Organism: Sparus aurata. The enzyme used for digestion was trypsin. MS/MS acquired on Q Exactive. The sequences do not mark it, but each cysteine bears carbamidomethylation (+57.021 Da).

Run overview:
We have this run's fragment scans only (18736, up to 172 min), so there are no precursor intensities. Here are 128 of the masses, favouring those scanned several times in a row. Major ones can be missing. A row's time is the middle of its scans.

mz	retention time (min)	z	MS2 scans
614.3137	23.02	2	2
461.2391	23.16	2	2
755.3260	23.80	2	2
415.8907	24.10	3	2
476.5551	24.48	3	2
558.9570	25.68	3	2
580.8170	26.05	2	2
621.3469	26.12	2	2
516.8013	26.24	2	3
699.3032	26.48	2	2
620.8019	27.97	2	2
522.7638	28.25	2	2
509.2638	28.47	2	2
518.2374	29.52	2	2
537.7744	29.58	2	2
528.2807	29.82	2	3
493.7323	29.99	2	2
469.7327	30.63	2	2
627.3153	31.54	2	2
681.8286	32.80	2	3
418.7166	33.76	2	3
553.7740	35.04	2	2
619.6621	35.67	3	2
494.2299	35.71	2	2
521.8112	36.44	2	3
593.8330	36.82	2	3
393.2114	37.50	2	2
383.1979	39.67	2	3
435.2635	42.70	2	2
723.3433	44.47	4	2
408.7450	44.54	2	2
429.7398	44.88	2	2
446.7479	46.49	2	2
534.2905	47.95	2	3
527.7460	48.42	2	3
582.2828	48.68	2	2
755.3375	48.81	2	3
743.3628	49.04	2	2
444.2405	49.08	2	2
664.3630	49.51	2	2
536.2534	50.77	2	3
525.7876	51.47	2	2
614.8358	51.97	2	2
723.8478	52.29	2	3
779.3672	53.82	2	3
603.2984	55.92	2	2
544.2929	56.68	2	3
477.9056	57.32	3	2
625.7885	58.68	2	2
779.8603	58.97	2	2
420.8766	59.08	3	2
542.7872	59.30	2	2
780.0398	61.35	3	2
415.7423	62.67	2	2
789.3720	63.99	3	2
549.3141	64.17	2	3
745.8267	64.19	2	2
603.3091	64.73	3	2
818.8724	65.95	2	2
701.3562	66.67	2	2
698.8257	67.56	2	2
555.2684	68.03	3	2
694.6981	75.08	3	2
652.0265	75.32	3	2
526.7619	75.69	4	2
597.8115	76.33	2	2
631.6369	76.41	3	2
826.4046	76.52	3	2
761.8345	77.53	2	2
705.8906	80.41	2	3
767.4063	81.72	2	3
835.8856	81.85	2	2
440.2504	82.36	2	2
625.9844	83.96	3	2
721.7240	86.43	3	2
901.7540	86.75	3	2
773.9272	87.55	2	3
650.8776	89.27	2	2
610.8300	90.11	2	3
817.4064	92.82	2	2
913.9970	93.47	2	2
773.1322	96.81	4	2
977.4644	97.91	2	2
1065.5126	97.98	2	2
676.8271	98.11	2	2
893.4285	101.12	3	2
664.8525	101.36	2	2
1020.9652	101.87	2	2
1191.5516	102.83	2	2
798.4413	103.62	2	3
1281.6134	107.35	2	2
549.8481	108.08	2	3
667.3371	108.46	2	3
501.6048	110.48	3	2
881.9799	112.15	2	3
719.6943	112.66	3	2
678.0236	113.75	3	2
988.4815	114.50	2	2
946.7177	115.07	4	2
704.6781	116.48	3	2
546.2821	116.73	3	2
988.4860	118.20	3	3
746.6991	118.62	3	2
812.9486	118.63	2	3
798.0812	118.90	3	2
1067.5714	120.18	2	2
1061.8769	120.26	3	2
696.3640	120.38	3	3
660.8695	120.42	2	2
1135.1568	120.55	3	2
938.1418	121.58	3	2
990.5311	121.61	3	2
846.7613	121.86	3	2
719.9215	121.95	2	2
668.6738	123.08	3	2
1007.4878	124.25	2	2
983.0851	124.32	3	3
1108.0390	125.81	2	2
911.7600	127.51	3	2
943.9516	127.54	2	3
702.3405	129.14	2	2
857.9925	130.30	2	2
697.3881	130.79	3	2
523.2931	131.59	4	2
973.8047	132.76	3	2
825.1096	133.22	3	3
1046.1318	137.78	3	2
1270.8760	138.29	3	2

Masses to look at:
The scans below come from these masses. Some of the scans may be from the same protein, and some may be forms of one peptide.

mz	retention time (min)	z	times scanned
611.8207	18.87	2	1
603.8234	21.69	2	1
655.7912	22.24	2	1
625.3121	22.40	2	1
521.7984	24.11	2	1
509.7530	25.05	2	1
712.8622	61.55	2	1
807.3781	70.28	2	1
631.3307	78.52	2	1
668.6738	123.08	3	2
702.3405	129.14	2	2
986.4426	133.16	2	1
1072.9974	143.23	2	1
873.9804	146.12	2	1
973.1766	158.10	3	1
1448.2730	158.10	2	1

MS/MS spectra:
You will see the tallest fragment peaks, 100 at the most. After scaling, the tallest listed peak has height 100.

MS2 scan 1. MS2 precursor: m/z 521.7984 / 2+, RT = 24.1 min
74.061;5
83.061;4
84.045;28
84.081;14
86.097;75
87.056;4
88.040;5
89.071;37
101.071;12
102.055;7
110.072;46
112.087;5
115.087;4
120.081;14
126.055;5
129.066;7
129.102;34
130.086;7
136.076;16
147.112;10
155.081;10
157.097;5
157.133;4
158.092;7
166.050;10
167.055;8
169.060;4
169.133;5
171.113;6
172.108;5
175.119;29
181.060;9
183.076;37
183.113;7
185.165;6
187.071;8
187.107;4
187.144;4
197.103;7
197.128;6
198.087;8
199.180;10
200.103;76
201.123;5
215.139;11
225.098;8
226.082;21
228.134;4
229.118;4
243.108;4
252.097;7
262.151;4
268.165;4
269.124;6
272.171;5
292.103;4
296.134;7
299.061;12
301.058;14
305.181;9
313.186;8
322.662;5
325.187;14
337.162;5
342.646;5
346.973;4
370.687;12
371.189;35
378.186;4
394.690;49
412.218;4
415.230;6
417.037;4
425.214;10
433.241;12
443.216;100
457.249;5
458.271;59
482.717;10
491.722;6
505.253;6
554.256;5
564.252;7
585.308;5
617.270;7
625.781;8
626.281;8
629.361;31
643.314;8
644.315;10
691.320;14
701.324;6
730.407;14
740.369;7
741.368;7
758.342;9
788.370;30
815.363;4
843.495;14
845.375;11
Assigned peaks: 147.11 y1 | 305.18 y3 | 433.24 y4 | 629.36 y6 | 730.41 y7 | 843.50 y8 | 200.10 b2 | 313.19 b3 | 129.10 y1-H2O | 130.09 y1-NH3 | 201.12 y2-NH3 | 415.23 y4-H2O | 183.08 b2-NH3 | 172.11 a2 | 325.19 internal PVQ | 412.22 internal PVQS | 74.06 immonium T | 84.05 immonium Q-NH3 | 84.08 immonium K-NH3 | 86.10 immonium L/I | 101.07 immonium Q
Sequences that fit: {"AQLTPVQSAK": 0.99}
From: Coronin (CORO7, A0A671Y994)
Another precursor seems to contribute: QNAPGNHSGFEYSR [z=3] - 175.12 y1 | 243.11 b2 | 262.15 y2 | 425.21 y3 | 554.26 y4 | 701.32 y5 | 758.34 y6 | 845.38 y7

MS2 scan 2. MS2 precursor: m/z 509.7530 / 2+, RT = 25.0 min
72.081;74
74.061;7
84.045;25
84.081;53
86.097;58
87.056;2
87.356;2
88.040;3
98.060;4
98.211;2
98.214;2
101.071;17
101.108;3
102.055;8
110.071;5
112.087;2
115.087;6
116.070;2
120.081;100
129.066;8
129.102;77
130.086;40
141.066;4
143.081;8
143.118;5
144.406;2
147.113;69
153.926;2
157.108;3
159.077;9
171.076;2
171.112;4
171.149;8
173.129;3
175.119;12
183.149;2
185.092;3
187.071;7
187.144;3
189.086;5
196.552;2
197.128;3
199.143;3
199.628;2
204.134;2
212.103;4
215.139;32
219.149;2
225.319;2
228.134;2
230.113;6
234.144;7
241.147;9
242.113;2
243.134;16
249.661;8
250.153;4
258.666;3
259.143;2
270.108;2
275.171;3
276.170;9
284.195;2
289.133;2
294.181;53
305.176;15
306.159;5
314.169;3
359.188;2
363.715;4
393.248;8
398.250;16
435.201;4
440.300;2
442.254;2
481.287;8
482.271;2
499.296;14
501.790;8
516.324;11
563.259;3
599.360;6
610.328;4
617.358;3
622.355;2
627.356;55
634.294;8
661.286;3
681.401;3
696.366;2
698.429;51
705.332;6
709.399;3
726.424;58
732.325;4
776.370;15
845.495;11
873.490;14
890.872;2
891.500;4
Assigned peaks: 175.12 y1 | 306.16 y2 | 435.20 y3 | 563.26 y4 | 634.29 y5 | 705.33 y6 | 776.37 y7 | 243.13 b2 | 314.17 b3 | 157.11 y1-H2O | 289.13 y2-NH3 | 215.14 a2 | 84.05 immonium E-H2O | 86.10 immonium L/I | 101.07 immonium Q | 102.06 immonium E | 112.09 immonium R-NH3
Sequences that fit: {"LEAAAQEMR": 0.90}
From: Peroxisomal trans-2-enoyl-CoA reductase (PECR, A0A671YLE6)

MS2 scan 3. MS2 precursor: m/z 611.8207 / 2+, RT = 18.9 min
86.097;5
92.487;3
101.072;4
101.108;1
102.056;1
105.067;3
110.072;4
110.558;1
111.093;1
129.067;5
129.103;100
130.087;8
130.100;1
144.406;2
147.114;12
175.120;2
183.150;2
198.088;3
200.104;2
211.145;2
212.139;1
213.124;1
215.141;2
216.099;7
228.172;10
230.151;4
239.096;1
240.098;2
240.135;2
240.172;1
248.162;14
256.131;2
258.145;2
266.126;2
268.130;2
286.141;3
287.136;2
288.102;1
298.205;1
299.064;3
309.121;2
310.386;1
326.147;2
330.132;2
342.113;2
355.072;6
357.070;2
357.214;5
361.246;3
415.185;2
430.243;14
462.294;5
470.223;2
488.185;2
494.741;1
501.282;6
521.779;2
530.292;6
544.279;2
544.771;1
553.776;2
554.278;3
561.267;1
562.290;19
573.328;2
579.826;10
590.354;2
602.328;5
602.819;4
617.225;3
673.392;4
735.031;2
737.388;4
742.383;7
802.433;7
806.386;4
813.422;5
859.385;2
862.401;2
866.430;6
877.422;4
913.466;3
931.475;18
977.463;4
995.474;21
Assigned peaks: 147.11 y1 | 248.16 y2 | 361.25 y3 | 462.29 y4 | 590.35 y5 | 737.39 y6 | 866.43 y7 | 995.47 y8 | 562.29 y9^2 | 228.17 b2 | 357.21 b3 | 862.40 b7 | 129.10 y1-H2O | 130.09 y1-NH3 | 230.15 y2-H2O | 573.33 y5-NH3 | 673.39 y6-CH4SO | 802.43 y7-CH4SO | 931.48 y8-CH4SO | 977.46 y8-H2O | 530.29 y9-CH4SO^2 | 553.78 y9-NH3^2 | 211.15 b2-NH3 | 579.83 precursor-CH4SO^2 | 602.82 precursor-H2O^2 | 86.10 immonium L/I | 101.07 immonium Q | 101.11 immonium K | 102.06 immonium E
Sequences that fit: {"VKEEM[Oxidation]QTLTK": 0.99}
From: Dihydropyrimidinase (DPYS, A0A671VFD2)

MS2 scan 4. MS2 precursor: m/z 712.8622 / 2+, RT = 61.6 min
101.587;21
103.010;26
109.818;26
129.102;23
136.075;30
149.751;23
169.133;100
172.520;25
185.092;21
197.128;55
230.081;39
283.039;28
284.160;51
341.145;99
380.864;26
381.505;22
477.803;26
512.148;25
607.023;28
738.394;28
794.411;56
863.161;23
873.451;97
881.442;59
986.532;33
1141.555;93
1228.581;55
Assigned peaks: 794.41 y7 | 881.44 y8 | 1141.56 y10 | 1228.58 y11 | 197.13 b2 | 284.16 b3 | 169.13 a2 | 185.09 internal SP | 136.08 immonium Y
Sequences that fit: {"PVSPYSGYTGQLR": 0.85, "other": 0.15}
From: G protein-coupled receptor, class C, group 5, member C (GPRC5C, A0A671XHS9)

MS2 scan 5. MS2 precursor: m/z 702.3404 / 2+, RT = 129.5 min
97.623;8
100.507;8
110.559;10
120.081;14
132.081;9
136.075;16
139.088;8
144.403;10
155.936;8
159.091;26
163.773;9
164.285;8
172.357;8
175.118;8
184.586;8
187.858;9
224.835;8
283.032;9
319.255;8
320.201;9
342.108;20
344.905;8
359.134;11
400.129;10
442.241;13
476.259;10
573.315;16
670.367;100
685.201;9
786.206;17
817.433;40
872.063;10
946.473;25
Assigned peaks: 175.12 y1 | 476.26 y4 | 573.32 y5 | 670.37 y6 | 817.43 y7 | 946.47 y8 | 359.13 b3 | 120.08 immonium F | 159.09 immonium W
Sequences that fit: {"WGDVEFPPPFGR": 0.99}
From: ATP-citrate synthase (ACLY, A0A671XM43)

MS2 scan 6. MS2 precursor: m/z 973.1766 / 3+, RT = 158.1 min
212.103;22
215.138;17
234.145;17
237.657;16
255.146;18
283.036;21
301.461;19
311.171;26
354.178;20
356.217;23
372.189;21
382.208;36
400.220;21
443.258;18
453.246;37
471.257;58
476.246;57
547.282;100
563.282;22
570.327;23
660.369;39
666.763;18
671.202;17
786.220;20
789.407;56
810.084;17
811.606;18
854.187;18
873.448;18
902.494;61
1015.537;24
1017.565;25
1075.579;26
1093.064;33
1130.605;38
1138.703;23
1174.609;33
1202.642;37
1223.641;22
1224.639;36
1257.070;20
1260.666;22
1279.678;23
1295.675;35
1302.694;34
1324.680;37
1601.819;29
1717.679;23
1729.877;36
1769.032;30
Assigned peaks: 234.15 y2 | 476.25 y5 | 547.28 y6 | 660.37 y7 | 789.41 y8 | 902.49 y9 | 1130.61 y11 | 1302.69 y13 | 1729.88 y16 | 1093.06 y21^2 | 1174.61 y22^2 | 400.22 b5 | 471.26 b6 | 570.33 b7 | 1075.58 b12 | 311.17 b4-H2O | 382.21 b5-H2O | 453.25 b6-H2O | 873.45 b10-H2O | 443.26 a6 | 215.14 internal LT | 356.22 internal LEL
Sequences that fit: {"VGATAAVYSAAILEYLTAEVLELAGNASK with a sodium ion in place of a proton (+21.982 Da); the site is not settled": 0.90}
From: Histone H2A (H2AZ2, A0A671X9T4)

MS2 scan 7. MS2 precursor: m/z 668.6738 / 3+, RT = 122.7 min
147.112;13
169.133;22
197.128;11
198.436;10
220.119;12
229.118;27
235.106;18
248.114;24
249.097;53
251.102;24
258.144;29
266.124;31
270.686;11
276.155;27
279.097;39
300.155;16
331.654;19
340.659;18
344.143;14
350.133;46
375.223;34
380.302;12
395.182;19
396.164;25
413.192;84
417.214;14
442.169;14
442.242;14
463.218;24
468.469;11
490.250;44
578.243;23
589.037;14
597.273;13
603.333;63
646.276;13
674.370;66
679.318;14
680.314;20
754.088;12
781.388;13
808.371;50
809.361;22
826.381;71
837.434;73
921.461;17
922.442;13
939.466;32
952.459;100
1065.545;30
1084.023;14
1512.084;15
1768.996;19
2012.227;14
Assigned peaks: 147.11 y1 | 276.16 y2 | 375.22 y3 | 490.25 y4 | 603.33 y5 | 674.37 y6 | 837.43 y7 | 952.46 y8 | 1065.55 y9 | 266.12 b2 | 413.19 b3 | 597.27 b5 | 826.38 b7 | 939.47 b8 | 258.14 y2-H2O | 248.11 b2-H2O | 249.10 b2-NH3 | 395.18 b3-H2O | 396.16 b3-NH3 | 680.31 b6-H2O | 340.66 b6-H2O^2 | 808.37 b7-H2O | 809.36 b7-NH3 | 921.46 b8-H2O | 922.44 b8-NH3 | 229.12 internal LD | 235.11 internal YA | 251.10 internal DY-CO | 279.10 internal DY | 300.16 internal ALD | 344.14 internal DVE | 350.13 internal DYA | 463.22 internal LDYA
Sequences that fit: {"QHFPSTQLLDYALDVEK": 0.99}
From: ATP-citrate synthase (ACLY, A0A671XM43)

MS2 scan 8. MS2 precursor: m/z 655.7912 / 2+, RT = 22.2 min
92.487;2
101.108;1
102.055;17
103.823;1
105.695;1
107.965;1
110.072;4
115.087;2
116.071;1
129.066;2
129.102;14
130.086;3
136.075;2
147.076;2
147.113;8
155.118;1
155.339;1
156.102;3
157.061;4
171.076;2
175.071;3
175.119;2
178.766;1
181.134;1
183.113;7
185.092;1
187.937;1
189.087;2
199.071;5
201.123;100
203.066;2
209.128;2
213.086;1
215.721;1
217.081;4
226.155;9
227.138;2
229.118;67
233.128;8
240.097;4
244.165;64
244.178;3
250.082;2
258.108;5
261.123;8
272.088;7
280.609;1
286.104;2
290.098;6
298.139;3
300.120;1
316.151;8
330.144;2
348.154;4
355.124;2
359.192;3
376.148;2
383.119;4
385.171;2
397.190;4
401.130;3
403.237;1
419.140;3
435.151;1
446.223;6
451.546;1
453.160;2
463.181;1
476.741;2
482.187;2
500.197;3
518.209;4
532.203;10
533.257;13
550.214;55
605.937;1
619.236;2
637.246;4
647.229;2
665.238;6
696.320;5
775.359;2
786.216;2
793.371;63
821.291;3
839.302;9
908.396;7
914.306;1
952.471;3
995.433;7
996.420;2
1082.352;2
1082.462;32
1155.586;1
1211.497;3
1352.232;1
Assigned peaks: 147.11 y1 | 244.17 y2 | 359.19 y3 | 446.22 y4 | 533.26 y5 | 696.32 y6 | 793.37 y7 | 397.19 y7^2 | 908.40 y8 | 995.43 y9 | 1082.46 y10 | 1211.50 y11 | 229.12 b2 | 316.15 b3 | 518.21 b5 | 129.10 y1-H2O | 130.09 y1-NH3 | 226.16 y2-H2O | 227.14 y2-NH3 | 775.36 y7-H2O | 298.14 b3-H2O | 385.17 b4-H2O | 500.20 b5-H2O | 201.12 a2 | 147.08 internal SS-CO | 157.06 internal SS-H2O | 175.07 internal SS | 185.09 internal DP-CO | 189.09 internal ES-CO | 199.07 internal ES-H2O | 203.07 internal SD | 213.09 internal DP | 217.08 internal ES | 233.13 internal PY-CO | 261.12 internal PY | 272.09 internal SSD-H2O | 290.10 internal SSD | 300.12 internal SDP | 330.14 internal PYS-H2O | 348.15 internal PYS | 376.15 internal DPY | 419.14 internal ESSD | 453.16 internal YSSD | 463.18 internal SDPY | 550.21 internal PYSSD | 101.11 immonium K | 102.06 immonium E | 136.08 immonium Y
Sequences that fit: {"VESSDPYSSDPK": 0.99}
From: Sulfite oxidase, mitochondrial (SUOX, A0A671Y9Y1)

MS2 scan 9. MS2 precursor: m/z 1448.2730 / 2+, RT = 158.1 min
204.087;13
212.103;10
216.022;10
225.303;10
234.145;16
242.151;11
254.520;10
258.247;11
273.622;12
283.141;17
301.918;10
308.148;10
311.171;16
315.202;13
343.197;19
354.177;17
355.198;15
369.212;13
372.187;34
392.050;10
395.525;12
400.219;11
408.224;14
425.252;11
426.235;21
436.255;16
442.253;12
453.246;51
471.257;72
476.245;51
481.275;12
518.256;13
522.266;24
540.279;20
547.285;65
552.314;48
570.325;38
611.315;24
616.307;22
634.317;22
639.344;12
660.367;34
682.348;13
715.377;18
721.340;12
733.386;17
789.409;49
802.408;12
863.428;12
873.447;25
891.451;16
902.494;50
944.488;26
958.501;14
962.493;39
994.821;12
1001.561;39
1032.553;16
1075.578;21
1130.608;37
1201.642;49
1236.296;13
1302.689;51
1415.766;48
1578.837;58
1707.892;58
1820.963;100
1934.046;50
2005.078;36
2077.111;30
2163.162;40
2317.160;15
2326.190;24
Relative to scan 6, this peptide measures about 21.98 Da lighter. Recurring here: that scan's y2, y5, y6, y7, y8, y9, y11 and y13. Shifted by that mass: scan 6's y16 to 1707.89.
Assigned peaks: 234.15 y2 | 476.25 y5 | 547.29 y6 | 660.37 y7 | 789.41 y8 | 902.49 y9 | 1001.56 y10 | 1130.61 y11 | 1201.64 y12 | 1302.69 y13 | 1415.77 y14 | 1578.84 y15 | 1707.89 y16 | 1820.96 y17 | 1934.05 y18 | 2005.08 y19 | 2163.16 y21 | 400.22 b5 | 471.26 b6 | 570.33 b7 | 733.39 b8 | 891.45 b10 | 962.49 b11 | 1075.58 b12 | 311.17 b4-H2O | 453.25 b6-H2O | 552.31 b7-H2O | 715.38 b8-H2O | 802.41 b9-H2O | 873.45 b10-H2O | 944.49 b11-H2O | 242.15 internal AAV | 343.20 internal TAAV
Sequences that fit: {"VGATAAVYSAAILEYLTAEVLELAGNASK": 0.99}
From: Histone H2A (H2AZ2, A0A671X9T4)

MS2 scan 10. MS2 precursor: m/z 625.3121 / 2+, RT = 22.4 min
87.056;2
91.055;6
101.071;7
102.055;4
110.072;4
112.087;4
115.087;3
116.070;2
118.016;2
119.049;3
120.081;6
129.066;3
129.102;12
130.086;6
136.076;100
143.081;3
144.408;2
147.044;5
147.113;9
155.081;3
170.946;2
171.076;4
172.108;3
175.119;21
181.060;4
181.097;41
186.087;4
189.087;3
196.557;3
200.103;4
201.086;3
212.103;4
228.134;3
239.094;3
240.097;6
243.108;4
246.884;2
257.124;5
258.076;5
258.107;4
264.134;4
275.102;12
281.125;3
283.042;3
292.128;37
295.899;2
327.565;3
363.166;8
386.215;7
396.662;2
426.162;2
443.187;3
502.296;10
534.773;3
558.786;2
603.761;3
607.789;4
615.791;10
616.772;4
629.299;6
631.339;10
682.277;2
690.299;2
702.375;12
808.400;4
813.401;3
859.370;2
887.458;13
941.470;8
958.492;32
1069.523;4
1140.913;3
Assigned peaks: 147.11 y1 | 502.30 y4 | 631.34 y5 | 702.38 y6 | 887.46 y8 | 958.49 y9 | 292.13 b2 | 363.17 b3 | 129.10 y1-H2O | 130.09 y1-NH3 | 813.40 y7-NH3 | 941.47 y9-NH3 | 1069.52 y10-NH3 | 534.77 y10-H2O^2 | 275.10 b2-NH3 | 264.13 a2 | 129.07 internal AG | 172.11 internal QA-CO | 186.09 internal GQ | 200.10 internal QA | 201.09 internal AE | 243.11 internal NQ | 257.12 internal QAG | 443.19 internal QAEN | 87.06 immonium N | 101.07 immonium Q | 102.06 immonium E | 136.08 immonium Y
Sequences that fit: {"YQAGQAENQIK": 0.99}
From: Tripartite motif containing 35-28 (trim35-28, A0A671WH86)

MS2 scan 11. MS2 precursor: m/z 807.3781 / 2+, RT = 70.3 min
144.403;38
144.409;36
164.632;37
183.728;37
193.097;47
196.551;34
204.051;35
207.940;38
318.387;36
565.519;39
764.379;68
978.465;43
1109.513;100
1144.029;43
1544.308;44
Assigned peaks: 764.38 y8 | 978.47 y10 | 1109.51 y11 | 193.10 a2
Sequences that fit: {"GYGNIMDVETTGASAK": 0.60, "other": 0.40}
From: Lysozyme g (LOC115585860, A0A671VMJ2), if the peptide is right

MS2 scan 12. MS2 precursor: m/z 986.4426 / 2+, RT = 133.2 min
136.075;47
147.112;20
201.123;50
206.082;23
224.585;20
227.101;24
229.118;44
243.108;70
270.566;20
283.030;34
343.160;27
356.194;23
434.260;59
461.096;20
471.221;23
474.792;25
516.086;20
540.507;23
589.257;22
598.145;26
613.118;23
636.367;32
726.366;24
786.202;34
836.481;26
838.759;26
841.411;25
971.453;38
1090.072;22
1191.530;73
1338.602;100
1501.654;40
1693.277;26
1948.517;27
Assigned peaks: 147.11 y1 | 434.26 y4 | 726.37 y6 | 971.45 y8 | 1191.53 y10 | 1338.60 y11 | 1501.65 y12 | 229.12 b2 | 343.16 b3 | 471.22 b4 | 201.12 a2 | 243.11 internal NQ | 356.19 internal LNQ | 136.08 immonium Y
Sequences that fit: {"DLNQYFGYMNYESSIK": 0.99}
From: Uncharacterized LOC115580777 (LOC115580779, A0A671W0E8)

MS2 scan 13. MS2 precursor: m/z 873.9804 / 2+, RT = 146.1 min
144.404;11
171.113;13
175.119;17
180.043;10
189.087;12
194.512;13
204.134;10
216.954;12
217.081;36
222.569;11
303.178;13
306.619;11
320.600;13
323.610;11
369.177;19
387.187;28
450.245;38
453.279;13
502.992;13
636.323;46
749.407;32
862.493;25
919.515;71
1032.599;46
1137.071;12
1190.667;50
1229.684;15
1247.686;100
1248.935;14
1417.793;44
Assigned peaks: 175.12 y1 | 303.18 y2 | 450.25 y3 | 636.32 y4 | 749.41 y5 | 862.49 y6 | 919.52 y7 | 1032.60 y8 | 1190.67 y10 | 1247.69 y11 | 1417.79 y13 | 217.08 b2 | 387.19 b4 | 1229.68 y11-H2O | 369.18 b4-H2O | 189.09 a2 | 171.11 internal IG
Sequences that fit: {"SEIGLGGTLGLLWFQR": 0.99}
From: ATP-citrate synthase (ACLY, A0A671XM43)

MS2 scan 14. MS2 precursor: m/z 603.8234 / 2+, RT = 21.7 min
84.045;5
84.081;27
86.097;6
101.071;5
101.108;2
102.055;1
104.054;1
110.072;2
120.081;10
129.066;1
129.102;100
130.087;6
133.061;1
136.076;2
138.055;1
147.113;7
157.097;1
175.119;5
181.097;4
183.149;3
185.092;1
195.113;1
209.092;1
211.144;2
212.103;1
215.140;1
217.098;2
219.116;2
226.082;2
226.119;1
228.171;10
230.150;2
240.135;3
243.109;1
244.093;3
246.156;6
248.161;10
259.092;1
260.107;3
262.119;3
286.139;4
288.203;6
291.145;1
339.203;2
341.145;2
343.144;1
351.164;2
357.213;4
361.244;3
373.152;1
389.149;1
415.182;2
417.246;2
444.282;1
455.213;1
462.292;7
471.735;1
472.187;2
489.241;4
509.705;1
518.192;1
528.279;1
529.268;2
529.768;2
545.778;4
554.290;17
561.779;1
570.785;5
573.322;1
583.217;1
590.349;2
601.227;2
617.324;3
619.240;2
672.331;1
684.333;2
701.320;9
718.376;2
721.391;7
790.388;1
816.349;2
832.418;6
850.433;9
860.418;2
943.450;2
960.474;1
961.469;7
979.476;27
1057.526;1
Against scan 3, this peptide measures about 15.99 Da lighter. Shared peaks include that scan's b2, b3, y1, y2, y3, y4 and y5. Shifted by that mass, divided by the ion's charge: that scan's y6 to 721.39, y7 to 850.43, y8 to 979.48, y9^2 to 554.29.
Assigned peaks: 147.11 y1 | 248.16 y2 | 361.24 y3 | 462.29 y4 | 590.35 y5 | 721.39 y6 | 850.43 y7 | 979.48 y8 | 554.29 y9^2 | 228.17 b2 | 357.21 b3 | 129.10 y1-H2O | 130.09 y1-NH3 | 230.15 y2-H2O | 444.28 y4-H2O | 573.32 y5-NH3 | 832.42 y7-H2O | 961.47 y8-H2O | 545.78 y9-NH3^2 | 211.14 b2-NH3 | 339.20 b3-H2O | 471.74 b8-NH3^2 | 389.15 internal EMQ | 518.19 internal EEMQ | 84.05 immonium E-H2O | 84.08 immonium K-NH3 | 86.10 immonium L/I | 101.07 immonium Q | 101.11 immonium K | 102.06 immonium E | 104.05 immonium M
Sequences that fit: {"VKEEMQTLTK": 0.99}
From: Dihydropyrimidinase (DPYS, A0A671VFD2)

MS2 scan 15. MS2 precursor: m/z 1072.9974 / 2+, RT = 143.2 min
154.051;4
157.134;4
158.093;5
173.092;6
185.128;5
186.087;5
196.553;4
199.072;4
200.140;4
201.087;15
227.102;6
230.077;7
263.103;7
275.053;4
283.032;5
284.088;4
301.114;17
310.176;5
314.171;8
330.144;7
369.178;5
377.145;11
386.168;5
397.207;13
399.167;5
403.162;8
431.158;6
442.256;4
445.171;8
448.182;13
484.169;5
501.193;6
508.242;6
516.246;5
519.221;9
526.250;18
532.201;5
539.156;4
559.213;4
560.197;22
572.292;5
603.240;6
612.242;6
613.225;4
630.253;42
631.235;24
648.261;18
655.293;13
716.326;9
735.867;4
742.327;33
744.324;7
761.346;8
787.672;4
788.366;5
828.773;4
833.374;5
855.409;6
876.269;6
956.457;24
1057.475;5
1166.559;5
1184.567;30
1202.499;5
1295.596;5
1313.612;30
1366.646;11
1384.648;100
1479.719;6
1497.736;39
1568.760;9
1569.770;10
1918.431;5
Assigned peaks: 310.18 y2 | 397.21 y3 | 526.25 y4 | 655.29 y5 | 742.33 y6 | 855.41 y7 | 956.46 y8 | 1184.57 y10 | 1313.61 y11 | 1384.65 y12 | 1497.74 y13 | 1568.76 y14 | 201.09 b2 | 648.26 b6 | 761.35 b7 | 508.24 y4-H2O | 1166.56 y10-H2O | 1295.60 y11-H2O | 1366.65 y12-H2O | 1479.72 y13-H2O | 330.14 b3-H2O | 445.17 b4-H2O | 559.21 b5-H2O | 560.20 b5-NH3 | 630.25 b6-H2O | 631.24 b6-NH3 | 744.32 b7-NH3 | 1057.48 b10-NH3 | 173.09 a2 | 157.13 internal AI-CO | 158.09 internal NA-CO | 185.13 internal AI | 186.09 internal NA | 230.08 internal DN | 263.10 internal FD | 301.11 internal DNA | 314.17 internal IAE | 377.15 internal FDN | 448.18 internal AFDN | 1569.77 y14 M+1
Sequences that fit: {"EAFDNAIAELDTLSEESYK": 0.99}
From: 14-3-3 protein epsilon (LOC115593449, A0A671W001)

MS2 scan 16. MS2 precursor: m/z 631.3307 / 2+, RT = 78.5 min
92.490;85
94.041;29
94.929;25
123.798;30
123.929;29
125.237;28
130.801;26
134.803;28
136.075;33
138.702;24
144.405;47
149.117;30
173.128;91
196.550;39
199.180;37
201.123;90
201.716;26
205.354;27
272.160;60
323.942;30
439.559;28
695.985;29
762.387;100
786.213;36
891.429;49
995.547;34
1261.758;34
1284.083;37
Assigned peaks: 762.39 y7 | 891.43 y8 | 201.12 b2 | 272.16 b3 | 173.13 a2
Sequences that fit: {"SLAVEWASSGVR": 0.90}
From: Peroxisomal trans-2-enoyl-CoA reductase (PECR, A0A671YLE6)

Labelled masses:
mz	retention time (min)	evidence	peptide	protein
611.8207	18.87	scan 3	VKEEM[Oxidation]QTLTK	DPYS
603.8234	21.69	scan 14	VKEEMQTLTK	DPYS
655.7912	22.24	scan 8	VESSDPYSSDPK	SUOX
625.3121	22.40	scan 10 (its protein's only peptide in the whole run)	YQAGQAENQIK	trim35-28 (rests on one peptide)
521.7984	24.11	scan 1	AQLTPVQSAK	CORO7
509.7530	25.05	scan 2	LEAAAQEMR	PECR
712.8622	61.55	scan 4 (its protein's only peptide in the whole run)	PVSPYSGYTGQLR	GPRC5C (rests on one peptide)
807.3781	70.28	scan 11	GYGNIMDVETTGASAK (uncertain)	Lysozyme g (A0A671VMJ2), if the peptide is right
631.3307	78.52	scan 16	SLAVEWASSGVR	PECR
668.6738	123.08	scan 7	QHFPSTQLLDYALDVEK	ACLY
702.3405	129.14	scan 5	WGDVEFPPPFGR	ACLY
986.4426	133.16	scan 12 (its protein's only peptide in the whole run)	DLNQYFGYMNYESSIK	Uncharacterized LOC115580777 (A0A671W0E8) (rests on one peptide)
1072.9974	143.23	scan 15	EAFDNAIAELDTLSEESYK	14-3-3 protein epsilon (A0A671W001)
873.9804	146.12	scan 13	SEIGLGGTLGLLWFQR	ACLY
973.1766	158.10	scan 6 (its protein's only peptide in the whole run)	VGATAAVYSAAILEYLTAEVLELAGNASK + a sodium ion in place of a proton (+21.982 Da) (site open)	H2AZ2 (rests on one peptide)
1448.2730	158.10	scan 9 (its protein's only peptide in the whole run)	VGATAAVYSAAILEYLTAEVLELAGNASK	H2AZ2 (rests on one peptide)

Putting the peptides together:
- Scans 2 and 16: 2 peptides of Peroxisomal trans-2-enoyl-CoA reductase (PECR, A0A671YLE6). These scans cover residues 51-59 and 180-191 of its 298 residues.
- Scans 5, 7 and 13: 3 peptides of ATP-citrate synthase (ACLY, A0A671XM43). These scans cover residues 233-244, 867-882 and 998-1014 of its 1103 residues.